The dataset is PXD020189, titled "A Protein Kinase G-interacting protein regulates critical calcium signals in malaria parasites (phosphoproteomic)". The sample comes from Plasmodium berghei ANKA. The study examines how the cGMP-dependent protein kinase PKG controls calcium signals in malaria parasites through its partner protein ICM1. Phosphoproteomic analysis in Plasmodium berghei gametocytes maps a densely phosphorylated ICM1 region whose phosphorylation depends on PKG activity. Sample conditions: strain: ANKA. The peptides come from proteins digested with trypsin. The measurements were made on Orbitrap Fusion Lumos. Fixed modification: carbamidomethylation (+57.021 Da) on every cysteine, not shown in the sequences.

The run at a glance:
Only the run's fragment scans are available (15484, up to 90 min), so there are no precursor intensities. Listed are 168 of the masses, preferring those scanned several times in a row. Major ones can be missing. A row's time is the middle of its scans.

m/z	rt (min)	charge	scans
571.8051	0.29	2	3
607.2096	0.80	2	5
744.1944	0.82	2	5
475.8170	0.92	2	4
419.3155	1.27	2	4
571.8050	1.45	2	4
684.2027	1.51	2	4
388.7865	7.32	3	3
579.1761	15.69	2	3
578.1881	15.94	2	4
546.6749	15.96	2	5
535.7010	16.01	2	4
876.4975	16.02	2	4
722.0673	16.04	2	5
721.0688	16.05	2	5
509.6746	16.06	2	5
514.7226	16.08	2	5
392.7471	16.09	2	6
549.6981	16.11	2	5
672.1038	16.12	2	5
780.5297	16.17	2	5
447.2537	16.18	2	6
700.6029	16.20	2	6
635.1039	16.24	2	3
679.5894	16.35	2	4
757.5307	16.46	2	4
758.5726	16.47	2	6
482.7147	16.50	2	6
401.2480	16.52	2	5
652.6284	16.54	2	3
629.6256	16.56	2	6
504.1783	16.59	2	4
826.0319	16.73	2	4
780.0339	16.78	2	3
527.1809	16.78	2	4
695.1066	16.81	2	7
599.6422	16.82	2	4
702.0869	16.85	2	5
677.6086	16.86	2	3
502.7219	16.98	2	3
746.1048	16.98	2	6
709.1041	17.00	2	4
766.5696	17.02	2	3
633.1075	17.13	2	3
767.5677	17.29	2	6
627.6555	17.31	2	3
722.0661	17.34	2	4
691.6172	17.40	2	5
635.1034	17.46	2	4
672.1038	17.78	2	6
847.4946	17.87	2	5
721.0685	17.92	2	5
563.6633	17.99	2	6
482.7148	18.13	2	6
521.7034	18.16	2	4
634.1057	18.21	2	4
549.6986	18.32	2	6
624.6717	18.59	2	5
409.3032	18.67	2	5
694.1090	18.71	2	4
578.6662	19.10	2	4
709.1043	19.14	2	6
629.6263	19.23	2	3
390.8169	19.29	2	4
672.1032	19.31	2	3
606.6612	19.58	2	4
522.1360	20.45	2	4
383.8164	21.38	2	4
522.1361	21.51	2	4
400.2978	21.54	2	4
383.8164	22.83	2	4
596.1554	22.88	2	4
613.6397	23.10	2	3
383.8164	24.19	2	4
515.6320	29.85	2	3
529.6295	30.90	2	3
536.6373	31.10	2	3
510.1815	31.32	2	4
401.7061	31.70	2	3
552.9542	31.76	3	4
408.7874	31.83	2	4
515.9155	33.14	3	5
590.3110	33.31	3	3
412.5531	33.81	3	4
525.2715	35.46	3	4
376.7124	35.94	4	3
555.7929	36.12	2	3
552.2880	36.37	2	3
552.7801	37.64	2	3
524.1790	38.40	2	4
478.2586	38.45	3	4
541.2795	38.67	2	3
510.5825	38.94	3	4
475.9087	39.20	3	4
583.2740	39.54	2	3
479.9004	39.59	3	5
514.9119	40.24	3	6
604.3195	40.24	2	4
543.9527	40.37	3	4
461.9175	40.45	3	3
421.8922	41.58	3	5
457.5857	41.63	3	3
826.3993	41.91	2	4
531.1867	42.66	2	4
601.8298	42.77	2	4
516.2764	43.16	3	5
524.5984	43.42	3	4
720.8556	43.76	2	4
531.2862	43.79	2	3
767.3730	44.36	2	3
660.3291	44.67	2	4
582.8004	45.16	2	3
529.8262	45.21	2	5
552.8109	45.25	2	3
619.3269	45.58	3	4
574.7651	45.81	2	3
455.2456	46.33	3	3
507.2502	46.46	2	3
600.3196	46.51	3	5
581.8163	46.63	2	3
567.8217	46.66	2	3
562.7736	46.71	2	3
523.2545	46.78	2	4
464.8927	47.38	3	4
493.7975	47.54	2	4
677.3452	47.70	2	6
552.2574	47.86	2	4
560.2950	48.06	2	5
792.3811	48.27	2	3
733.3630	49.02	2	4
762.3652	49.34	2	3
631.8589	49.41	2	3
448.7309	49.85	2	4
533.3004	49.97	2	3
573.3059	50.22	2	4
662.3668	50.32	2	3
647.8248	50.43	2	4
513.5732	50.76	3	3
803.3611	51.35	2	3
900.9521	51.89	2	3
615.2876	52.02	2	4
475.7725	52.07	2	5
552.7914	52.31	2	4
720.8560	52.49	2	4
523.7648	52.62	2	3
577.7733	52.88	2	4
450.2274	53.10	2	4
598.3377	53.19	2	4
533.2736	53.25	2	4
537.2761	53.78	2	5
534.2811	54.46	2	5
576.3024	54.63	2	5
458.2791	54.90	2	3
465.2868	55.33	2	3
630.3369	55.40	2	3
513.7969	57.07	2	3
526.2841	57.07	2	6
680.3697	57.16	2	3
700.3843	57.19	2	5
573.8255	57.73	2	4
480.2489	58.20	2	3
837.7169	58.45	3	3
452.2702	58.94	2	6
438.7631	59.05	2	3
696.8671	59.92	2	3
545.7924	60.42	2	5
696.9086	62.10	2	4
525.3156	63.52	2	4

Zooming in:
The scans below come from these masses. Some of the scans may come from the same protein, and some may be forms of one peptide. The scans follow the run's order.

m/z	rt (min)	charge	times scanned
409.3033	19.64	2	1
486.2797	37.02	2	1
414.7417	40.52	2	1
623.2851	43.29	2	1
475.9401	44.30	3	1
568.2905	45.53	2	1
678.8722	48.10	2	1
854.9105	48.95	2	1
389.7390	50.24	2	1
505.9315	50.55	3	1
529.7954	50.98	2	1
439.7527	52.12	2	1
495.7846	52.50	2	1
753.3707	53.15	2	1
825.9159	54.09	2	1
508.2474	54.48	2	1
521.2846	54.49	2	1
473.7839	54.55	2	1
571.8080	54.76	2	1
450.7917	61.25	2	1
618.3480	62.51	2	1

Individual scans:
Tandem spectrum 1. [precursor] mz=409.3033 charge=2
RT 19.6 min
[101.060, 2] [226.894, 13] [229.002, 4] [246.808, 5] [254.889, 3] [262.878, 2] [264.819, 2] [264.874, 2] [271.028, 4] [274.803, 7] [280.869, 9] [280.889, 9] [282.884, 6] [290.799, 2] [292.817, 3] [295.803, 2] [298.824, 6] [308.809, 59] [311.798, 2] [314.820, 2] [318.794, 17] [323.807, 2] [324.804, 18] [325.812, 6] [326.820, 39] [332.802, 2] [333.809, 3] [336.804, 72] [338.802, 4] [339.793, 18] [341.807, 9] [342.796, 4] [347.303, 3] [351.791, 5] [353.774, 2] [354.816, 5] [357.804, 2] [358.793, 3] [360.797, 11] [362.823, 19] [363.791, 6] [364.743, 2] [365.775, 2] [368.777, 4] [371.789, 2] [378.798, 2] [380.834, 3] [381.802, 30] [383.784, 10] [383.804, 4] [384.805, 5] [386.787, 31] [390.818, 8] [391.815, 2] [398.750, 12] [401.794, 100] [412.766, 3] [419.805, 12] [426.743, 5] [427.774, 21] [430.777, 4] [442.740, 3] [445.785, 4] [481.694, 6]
Rank 1: unassigned

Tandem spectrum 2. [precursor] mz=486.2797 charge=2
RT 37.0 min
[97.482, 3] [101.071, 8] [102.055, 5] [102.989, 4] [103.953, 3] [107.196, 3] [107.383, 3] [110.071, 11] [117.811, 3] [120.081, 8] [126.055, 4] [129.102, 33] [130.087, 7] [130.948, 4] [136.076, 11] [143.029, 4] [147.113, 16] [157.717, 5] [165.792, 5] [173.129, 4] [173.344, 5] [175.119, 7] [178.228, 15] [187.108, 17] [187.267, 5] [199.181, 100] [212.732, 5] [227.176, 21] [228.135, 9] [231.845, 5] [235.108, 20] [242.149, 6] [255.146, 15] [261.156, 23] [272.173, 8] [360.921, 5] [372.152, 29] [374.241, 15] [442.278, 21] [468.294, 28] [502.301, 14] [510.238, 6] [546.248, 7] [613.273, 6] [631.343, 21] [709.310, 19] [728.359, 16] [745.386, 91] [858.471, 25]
Rank 1: LLNEQLNK, probability 0.99
Marked peaks: 147.11 = y_1, 261.16 = y_2, 374.24 = y_3, 502.30 = y_4, 631.34 = y_5, 745.39 = y_6, 858.47 = y_7, 227.18 = b_2, 129.10 = y_1-18, 130.09 = y_1-17, 728.36 = y_6-17, 199.18 = a_2, 228.14 = int. LN, 242.15 = int. QL, 372.15 = int. NEQ, 101.07 = imm(Q), 102.06 = imm(E)

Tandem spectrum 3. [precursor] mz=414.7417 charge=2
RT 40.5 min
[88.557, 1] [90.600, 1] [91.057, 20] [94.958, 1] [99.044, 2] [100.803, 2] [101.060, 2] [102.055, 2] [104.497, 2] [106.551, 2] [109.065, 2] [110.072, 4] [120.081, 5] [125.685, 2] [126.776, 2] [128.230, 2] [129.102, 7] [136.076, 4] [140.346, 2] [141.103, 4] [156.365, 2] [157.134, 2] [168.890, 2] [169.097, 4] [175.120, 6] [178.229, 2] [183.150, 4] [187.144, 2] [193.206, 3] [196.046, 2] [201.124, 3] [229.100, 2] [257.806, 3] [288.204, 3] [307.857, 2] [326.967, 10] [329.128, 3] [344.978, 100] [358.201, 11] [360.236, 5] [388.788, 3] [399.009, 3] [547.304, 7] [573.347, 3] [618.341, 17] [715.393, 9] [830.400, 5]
Rank 1: IPACVIR, probability 0.98
Marked peaks: 175.12 = y_1, 288.20 = y_2, 547.30 = y_4, 618.34 = y_5, 715.39 = y_6, 358.20 = y_6^2, 183.15 = a_2

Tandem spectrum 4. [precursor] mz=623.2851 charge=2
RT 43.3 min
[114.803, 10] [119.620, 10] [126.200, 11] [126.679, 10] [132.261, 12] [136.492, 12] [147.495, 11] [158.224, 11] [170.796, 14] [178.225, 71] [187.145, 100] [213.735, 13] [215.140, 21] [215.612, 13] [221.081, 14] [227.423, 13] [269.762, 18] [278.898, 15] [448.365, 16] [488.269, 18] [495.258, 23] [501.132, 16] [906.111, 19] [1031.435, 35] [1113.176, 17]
Rank 1: TIEEYDNFSK, probability 0.60
Marked peaks: 495.26 = y_4, 1031.44 = y_8, 215.14 = b_2, 187.15 = a_2

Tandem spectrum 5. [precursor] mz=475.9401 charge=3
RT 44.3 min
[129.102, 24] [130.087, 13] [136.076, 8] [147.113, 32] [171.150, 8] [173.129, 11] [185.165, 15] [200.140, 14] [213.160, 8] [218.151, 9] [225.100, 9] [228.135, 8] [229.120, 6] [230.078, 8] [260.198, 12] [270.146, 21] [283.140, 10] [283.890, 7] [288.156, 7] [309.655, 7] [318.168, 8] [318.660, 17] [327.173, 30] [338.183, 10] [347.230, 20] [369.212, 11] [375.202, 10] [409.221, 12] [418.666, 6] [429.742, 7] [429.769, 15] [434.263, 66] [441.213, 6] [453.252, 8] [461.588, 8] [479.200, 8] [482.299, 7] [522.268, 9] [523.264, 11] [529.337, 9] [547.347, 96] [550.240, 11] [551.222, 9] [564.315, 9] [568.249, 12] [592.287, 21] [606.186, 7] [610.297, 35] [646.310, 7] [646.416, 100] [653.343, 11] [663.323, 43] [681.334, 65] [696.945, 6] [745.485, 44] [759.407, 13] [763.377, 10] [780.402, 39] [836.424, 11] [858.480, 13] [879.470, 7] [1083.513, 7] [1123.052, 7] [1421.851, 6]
Rank 1: LSHANSAVVLSSIK, probability 0.99
Marked peaks: 147.11 = y_1, 260.20 = y_2, 347.23 = y_3, 434.26 = y_4, 547.35 = y_5, 646.42 = y_6, 745.49 = y_7, 338.18 = b_3, 409.22 = b_4, 523.26 = b_5, 610.30 = b_6, 681.33 = b_7, 780.40 = b_8, 879.47 = b_9, 129.10 = y_1-18, 130.09 = y_1-17, 529.34 = y_5-18, 592.29 = b_6-18, 663.32 = b_7-18, 763.38 = b_8-17, 173.13 = a_2, 653.34 = a_7, 185.17 = int. VL-28, 213.16 = int. VL, 225.10 = int. SH, 270.15 = int. LSS-18, 288.16 = int. LSS

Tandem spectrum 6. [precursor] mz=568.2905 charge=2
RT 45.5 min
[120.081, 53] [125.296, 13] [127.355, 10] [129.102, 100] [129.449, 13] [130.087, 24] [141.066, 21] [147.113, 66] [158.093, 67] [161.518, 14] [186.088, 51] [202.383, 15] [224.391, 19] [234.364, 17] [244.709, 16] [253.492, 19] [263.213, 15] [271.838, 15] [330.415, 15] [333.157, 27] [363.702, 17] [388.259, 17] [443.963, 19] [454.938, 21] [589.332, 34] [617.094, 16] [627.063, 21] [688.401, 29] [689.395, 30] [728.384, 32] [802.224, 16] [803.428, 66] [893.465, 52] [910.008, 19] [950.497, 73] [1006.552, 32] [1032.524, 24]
Rank 1: NAFDVSNIQK, probability 0.99
Marked peaks: 147.11 = y_1, 388.26 = y_3, 589.33 = y_5, 688.40 = y_6, 803.43 = y_7, 950.50 = y_8, 186.09 = b_2, 333.16 = b_3, 129.10 = y_1-18, 130.09 = y_1-17, 158.09 = a_2, 120.08 = imm(F)

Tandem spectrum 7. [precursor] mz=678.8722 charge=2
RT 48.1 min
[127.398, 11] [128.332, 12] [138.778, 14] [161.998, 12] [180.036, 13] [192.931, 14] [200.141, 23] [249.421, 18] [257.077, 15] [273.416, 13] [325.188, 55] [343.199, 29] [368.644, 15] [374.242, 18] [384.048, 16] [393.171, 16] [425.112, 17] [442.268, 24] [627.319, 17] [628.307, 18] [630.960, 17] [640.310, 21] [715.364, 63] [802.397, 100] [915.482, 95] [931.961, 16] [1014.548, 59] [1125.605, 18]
Rank 1: LTQVLSPEDAGVK, probability 0.90
Marked peaks: 374.24 = y_4, 715.36 = y_7, 802.40 = y_8, 915.48 = y_9, 1014.55 = y_10, 343.20 = b_3, 442.27 = b_4, 325.19 = b_3-18

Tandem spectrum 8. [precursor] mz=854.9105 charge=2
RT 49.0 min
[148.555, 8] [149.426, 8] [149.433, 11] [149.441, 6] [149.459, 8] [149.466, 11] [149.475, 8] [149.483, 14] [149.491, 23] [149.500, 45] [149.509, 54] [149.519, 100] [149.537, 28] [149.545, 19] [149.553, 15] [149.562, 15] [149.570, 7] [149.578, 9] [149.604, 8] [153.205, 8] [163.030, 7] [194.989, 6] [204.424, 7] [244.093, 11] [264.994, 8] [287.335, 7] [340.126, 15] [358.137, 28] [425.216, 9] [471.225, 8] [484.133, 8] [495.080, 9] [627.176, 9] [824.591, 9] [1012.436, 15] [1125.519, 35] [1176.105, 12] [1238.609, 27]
Rank 1: ENNIILNSEYNTER, probability 0.90
Marked peaks: 1012.44 = y_8, 1125.52 = y_9, 1238.61 = y_10, 244.09 = b_2, 358.14 = b_3, 471.23 = b_4, 340.13 = b_3-18

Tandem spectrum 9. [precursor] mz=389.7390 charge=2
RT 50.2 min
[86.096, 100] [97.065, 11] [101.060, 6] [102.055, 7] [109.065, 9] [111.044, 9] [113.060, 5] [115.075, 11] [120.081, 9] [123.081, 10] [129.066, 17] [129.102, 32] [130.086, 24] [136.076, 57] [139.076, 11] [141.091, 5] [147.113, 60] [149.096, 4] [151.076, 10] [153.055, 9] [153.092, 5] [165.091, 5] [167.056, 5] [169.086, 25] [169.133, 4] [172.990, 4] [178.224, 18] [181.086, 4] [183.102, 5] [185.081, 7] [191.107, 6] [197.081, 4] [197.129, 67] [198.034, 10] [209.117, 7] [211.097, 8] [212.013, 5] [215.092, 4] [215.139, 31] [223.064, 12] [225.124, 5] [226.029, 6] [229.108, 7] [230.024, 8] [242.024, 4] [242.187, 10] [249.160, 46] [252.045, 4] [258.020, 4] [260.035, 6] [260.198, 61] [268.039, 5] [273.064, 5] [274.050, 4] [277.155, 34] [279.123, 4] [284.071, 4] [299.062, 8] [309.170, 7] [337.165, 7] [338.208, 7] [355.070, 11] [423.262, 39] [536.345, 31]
Rank 1: not identified

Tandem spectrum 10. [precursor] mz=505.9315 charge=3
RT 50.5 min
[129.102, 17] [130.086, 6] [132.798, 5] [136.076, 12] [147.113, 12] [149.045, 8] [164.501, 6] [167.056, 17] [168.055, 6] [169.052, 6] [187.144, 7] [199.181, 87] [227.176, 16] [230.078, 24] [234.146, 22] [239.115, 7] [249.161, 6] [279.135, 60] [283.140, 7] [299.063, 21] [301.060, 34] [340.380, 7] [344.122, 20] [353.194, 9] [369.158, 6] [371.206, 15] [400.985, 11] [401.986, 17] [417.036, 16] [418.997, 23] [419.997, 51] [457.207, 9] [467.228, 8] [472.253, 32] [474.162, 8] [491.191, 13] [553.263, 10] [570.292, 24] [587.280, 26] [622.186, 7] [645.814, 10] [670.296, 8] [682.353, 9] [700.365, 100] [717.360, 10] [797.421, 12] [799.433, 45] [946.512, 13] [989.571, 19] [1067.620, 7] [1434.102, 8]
Rank 1: LIDNNFVLDTHSK, probability 0.99
Marked peaks: 147.11 = y_1, 234.15 = y_2, 371.21 = y_3, 472.25 = y_4, 587.28 = y_5, 700.37 = y_6, 799.43 = y_7, 227.18 = b_2, 570.29 = b_5, 717.36 = b_6, 129.10 = y_1-18, 130.09 = y_1-17, 353.19 = y_3-18, 682.35 = y_6-18, 553.26 = b_5-17, 199.18 = a_2, 230.08 = int. DN, 239.12 = int. TH, 344.12 = int. DNN, 457.21 = int. IDNN, 467.23 = int. LDTH, 491.19 = int. DNNF

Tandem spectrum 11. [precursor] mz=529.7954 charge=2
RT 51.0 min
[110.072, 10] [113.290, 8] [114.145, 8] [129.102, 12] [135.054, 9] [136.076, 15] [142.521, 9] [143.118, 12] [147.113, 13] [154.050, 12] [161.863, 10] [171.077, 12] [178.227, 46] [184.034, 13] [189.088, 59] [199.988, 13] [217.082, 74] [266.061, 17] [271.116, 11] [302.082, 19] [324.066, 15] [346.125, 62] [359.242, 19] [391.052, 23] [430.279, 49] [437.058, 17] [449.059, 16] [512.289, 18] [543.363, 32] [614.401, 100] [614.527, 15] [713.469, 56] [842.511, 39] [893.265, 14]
Rank 1: SEEVAIAALR, probability 0.99
Marked peaks: 359.24 = y_3, 430.28 = y_4, 543.36 = y_5, 614.40 = y_6, 713.47 = y_7, 842.51 = y_8, 217.08 = b_2, 346.13 = b_3, 189.09 = a_2

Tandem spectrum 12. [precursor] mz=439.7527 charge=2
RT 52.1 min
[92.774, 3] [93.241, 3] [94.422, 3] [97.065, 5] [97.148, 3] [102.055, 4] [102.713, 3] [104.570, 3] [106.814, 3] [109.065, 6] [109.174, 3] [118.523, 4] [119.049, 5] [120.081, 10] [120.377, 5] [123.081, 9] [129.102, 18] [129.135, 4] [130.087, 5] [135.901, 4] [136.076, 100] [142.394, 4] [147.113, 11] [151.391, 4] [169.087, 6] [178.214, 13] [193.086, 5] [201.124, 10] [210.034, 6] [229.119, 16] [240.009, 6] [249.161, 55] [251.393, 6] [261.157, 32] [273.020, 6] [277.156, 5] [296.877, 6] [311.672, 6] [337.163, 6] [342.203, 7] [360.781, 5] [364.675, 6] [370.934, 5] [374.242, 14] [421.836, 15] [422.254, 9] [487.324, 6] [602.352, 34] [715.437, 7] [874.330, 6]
Rank 1: YIDLLNK, probability 0.98
Marked peaks: 147.11 = y_1, 261.16 = y_2, 374.24 = y_3, 487.32 = y_4, 602.35 = y_5, 715.44 = y_6, 277.16 = b_2, 129.10 = y_1-18, 130.09 = y_1-17, 249.16 = a_2, 201.12 = int. ID-28, 229.12 = int. ID, 342.20 = int. IDL, 136.08 = imm(Y)

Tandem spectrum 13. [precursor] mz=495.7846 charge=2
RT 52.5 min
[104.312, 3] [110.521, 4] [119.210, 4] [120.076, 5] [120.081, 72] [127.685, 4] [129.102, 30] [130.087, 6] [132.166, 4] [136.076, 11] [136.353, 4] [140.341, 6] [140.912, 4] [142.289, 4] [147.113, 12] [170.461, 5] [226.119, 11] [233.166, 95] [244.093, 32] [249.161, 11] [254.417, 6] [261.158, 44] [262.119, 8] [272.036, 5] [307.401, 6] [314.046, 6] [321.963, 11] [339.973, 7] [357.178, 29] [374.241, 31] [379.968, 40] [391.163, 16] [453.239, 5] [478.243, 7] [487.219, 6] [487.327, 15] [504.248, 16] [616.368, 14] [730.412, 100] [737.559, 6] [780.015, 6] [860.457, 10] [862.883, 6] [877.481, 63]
Rank 1: IFNEILNK, probability 0.99
Marked peaks: 147.11 = y_1, 374.24 = y_3, 487.33 = y_4, 616.37 = y_5, 877.48 = y_7, 261.16 = b_2, 504.25 = b_4, 730.41 = b_6, 129.10 = y_1-18, 130.09 = y_1-17, 860.46 = y_7-17, 487.22 = b_4-17, 233.17 = a_2, 244.09 = int. NE, 262.12 = int. FN, 357.18 = int. NEI, 391.16 = int. FNE, 120.08 = imm(F)

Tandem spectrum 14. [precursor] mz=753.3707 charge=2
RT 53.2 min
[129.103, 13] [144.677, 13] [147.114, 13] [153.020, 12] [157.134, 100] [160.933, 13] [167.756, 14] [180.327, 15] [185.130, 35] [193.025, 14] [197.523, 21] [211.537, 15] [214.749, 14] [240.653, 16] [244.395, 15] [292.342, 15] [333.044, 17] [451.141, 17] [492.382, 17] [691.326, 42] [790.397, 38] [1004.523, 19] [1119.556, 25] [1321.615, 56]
Rank 1: AISDDTIVSDIDNK, probability 0.90
Marked peaks: 147.11 = y_1, 691.33 = y_6, 790.40 = y_7, 1004.52 = y_9, 1119.56 = y_10, 1321.62 = y_12, 185.13 = b_2, 129.10 = y_1-18, 157.13 = a_2

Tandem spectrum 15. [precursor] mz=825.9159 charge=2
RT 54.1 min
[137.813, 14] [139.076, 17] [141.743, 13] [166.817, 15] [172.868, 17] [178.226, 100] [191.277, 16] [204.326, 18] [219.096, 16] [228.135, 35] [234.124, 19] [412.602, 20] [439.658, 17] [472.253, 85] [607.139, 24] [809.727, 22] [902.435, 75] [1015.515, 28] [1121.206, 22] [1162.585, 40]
Rank 1: LNNFFISNQTPNNK, probability 0.90
Marked peaks: 472.25 = y_4, 902.44 = y_8, 1015.52 = y_9, 1162.59 = y_10, 228.14 = b_2

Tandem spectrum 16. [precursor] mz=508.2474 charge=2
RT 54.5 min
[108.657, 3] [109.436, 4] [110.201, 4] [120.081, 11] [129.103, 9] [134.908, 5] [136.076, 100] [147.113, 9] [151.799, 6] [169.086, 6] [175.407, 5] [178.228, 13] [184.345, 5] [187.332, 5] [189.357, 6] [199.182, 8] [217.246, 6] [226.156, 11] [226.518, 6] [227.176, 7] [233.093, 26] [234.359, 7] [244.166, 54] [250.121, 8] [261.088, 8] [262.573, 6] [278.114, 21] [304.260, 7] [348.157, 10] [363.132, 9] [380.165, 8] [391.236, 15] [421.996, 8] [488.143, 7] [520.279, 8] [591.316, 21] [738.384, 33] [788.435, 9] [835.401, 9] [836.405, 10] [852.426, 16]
Rank 1: YNFAEFPK, probability 0.99
Marked peaks: 147.11 = y_1, 244.17 = y_2, 391.24 = y_3, 520.28 = y_4, 591.32 = y_5, 738.38 = y_6, 852.43 = y_7, 278.11 = b_2, 129.10 = y_1-18, 226.16 = y_2-18, 835.40 = y_7-17, 261.09 = b_2-17, 250.12 = a_2, 348.16 = int. FAE, 120.08 = imm(F), 136.08 = imm(Y)

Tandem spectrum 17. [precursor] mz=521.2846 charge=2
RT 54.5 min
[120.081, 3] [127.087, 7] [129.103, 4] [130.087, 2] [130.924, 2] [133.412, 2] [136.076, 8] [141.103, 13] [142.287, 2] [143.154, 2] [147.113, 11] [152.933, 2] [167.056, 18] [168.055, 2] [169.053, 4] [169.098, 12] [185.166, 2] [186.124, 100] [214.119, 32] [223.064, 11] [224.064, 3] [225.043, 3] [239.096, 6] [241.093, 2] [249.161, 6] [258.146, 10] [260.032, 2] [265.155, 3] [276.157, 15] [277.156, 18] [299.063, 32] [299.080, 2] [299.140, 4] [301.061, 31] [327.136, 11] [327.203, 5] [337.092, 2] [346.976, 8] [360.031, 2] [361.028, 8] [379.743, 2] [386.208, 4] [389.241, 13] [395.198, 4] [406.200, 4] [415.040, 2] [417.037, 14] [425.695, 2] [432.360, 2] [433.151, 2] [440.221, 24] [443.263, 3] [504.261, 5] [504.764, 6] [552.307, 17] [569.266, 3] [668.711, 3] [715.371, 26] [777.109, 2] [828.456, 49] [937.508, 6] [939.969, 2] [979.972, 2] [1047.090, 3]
Rank 1: NVLYYIEK, probability 0.99
Marked peaks: 147.11 = y_1, 276.16 = y_2, 389.24 = y_3, 552.31 = y_4, 715.37 = y_5, 828.46 = y_6, 214.12 = b_2, 327.20 = b_3, 129.10 = y_1-18, 130.09 = y_1-17, 258.15 = y_2-18, 186.12 = a_2, 249.16 = int. LY-28, 277.16 = int. LY, 299.14 = int. YY-28, 327.14 = int. YY, 406.20 = int. YIE, 440.22 = int. LYY, 569.27 = int. YYIE, 136.08 = imm(Y)

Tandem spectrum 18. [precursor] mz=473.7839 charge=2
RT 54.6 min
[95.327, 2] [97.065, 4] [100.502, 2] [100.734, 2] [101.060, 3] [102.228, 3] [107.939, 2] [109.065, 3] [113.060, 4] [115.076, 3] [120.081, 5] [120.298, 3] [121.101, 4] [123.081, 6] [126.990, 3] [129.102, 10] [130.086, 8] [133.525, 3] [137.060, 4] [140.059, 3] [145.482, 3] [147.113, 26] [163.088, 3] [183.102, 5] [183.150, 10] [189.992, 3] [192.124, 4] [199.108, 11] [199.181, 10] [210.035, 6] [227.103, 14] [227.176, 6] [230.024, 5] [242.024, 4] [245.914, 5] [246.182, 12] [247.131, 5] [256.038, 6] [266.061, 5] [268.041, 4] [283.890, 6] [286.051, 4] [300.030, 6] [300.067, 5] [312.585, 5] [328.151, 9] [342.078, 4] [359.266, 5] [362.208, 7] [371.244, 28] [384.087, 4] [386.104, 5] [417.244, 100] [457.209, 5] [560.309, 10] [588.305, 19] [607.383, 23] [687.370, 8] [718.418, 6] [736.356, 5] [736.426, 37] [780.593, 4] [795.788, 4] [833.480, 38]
Rank 1: LPETFIVK, probability 0.99
Marked peaks: 147.11 = y_1, 246.18 = y_2, 359.27 = y_3, 607.38 = y_5, 736.43 = y_6, 833.48 = y_7, 417.24 = y_7^2, 588.31 = b_5, 129.10 = y_1-18, 130.09 = y_1-17, 718.42 = y_6-18, 183.15 = a_2, 560.31 = a_5, 199.11 = int. PE-28, 227.10 = int. PE, 328.15 = int. PET, 362.21 = int. TFI, 687.37 = int. PETFIV, 120.08 = imm(F)

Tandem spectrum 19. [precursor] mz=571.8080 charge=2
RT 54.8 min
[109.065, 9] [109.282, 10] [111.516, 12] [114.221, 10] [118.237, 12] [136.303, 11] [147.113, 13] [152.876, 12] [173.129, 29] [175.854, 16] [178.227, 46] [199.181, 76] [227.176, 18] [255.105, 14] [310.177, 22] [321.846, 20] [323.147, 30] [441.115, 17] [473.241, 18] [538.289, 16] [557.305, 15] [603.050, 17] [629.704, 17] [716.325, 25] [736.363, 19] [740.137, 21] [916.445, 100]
Rank 1: LLSINEYYK, probability 0.99
Marked peaks: 147.11 = y_1, 310.18 = y_2, 473.24 = y_3, 716.33 = y_5, 916.45 = y_7, 227.18 = b_2, 199.18 = a_2

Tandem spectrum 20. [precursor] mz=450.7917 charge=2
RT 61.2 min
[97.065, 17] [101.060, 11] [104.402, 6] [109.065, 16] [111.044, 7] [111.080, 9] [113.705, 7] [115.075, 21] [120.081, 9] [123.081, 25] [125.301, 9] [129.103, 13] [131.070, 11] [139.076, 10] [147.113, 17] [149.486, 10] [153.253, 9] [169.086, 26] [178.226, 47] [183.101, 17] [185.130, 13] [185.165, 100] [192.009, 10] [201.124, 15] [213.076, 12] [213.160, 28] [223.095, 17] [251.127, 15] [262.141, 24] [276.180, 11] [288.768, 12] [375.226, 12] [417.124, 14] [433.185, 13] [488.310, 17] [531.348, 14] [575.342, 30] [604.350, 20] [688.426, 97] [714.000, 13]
Rank 1: VILSLLDK, probability 0.99
Marked peaks: 147.11 = y_1, 262.14 = y_2, 375.23 = y_3, 488.31 = y_4, 575.34 = y_5, 688.43 = y_6, 213.16 = b_2, 129.10 = y_1-18, 185.17 = a_2, 201.12 = int. LS

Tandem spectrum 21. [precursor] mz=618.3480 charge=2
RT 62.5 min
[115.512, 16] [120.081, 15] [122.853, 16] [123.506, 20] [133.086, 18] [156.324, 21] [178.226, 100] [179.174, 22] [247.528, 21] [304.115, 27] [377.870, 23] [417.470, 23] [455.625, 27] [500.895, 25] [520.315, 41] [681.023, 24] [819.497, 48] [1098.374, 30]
Rank 1: TDSISVIPLYK, probability 0.90
Marked peaks: 520.32 = y_4, 819.50 = y_7, 304.12 = b_3

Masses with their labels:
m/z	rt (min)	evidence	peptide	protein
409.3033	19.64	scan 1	not assigned	-
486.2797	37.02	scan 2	LLNEQLNK	Uncharacterized protein (A0A509AR89)
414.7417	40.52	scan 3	IPACVIR	Uncharacterized protein (A0A509AR89)
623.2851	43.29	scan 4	TIEEYDNFSK (uncertain)	Uncharacterized protein (A0A509AR89), if the peptide is right
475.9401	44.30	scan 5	LSHANSAVVLSSIK	AP complex subunit beta (A0A509AQY5)
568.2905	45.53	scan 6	NAFDVSNIQK	Uncharacterized protein (A0A509AR89)
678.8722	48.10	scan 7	LTQVLSPEDAGVK	AP complex subunit beta (A0A509AQY5)
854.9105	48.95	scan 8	ENNIILNSEYNTER	Uncharacterized protein (A0A509AR89)
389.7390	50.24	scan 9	not assigned	-
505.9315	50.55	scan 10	LIDNNFVLDTHSK	Uncharacterized protein (A0A509AR89)
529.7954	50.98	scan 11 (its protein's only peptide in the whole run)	SEEVAIAALR	Uncharacterized protein (A0A509ASE0) (rests on one peptide)
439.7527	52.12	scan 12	YIDLLNK	Calponin homology domain-containing protein, putative (A0A509ANB3)
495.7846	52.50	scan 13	IFNEILNK	Uncharacterized protein (A0A509AR89)
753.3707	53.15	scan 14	AISDDTIVSDIDNK	Uncharacterized protein (A0A509AR89)
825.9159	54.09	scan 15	LNNFFISNQTPNNK	Uncharacterized protein (A0A509AR89)
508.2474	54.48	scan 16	YNFAEFPK	Calponin homology domain-containing protein, putative (A0A509ANB3)
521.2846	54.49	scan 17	NVLYYIEK	Uncharacterized protein (A0A509AR89)
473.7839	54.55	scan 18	LPETFIVK	AP complex subunit beta (A0A509AQY5)
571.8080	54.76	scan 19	LLSINEYYK	Calponin homology domain-containing protein, putative (A0A509ANB3)
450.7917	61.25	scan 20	VILSLLDK	AP complex subunit beta (A0A509AQY5)
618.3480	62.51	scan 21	TDSISVIPLYK	AP complex subunit beta (A0A509AQY5)

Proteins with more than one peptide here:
- Scans 2, 3, 6, 8, 10, 13, 14, 15 and 17: 9 peptides of Uncharacterized protein (PBANKA_1454600, A0A509AR89). These scans cover residues 374-387, 431-438, 572-585, 817-824, 843-852, 1164-1171, 1189-1201, 1413-1426 and 1834-1840 of its 2260 residues. Scan 4 may belong here too.
- Scans 5, 7, 18, 20 and 21: 5 peptides of AP complex subunit beta (PBANKA_1242700, A0A509AQY5). These scans cover residues 251-272, 579-586, 698-710 and 912-922 of its 936 residues.
- Scans 12, 16 and 19: 3 peptides of Calponin homology domain-containing protein, putative (PBANKA_1311600, A0A509ANB3). These scans cover residues 948-956, 1010-1017 and 1201-1207 of its 1755 residues.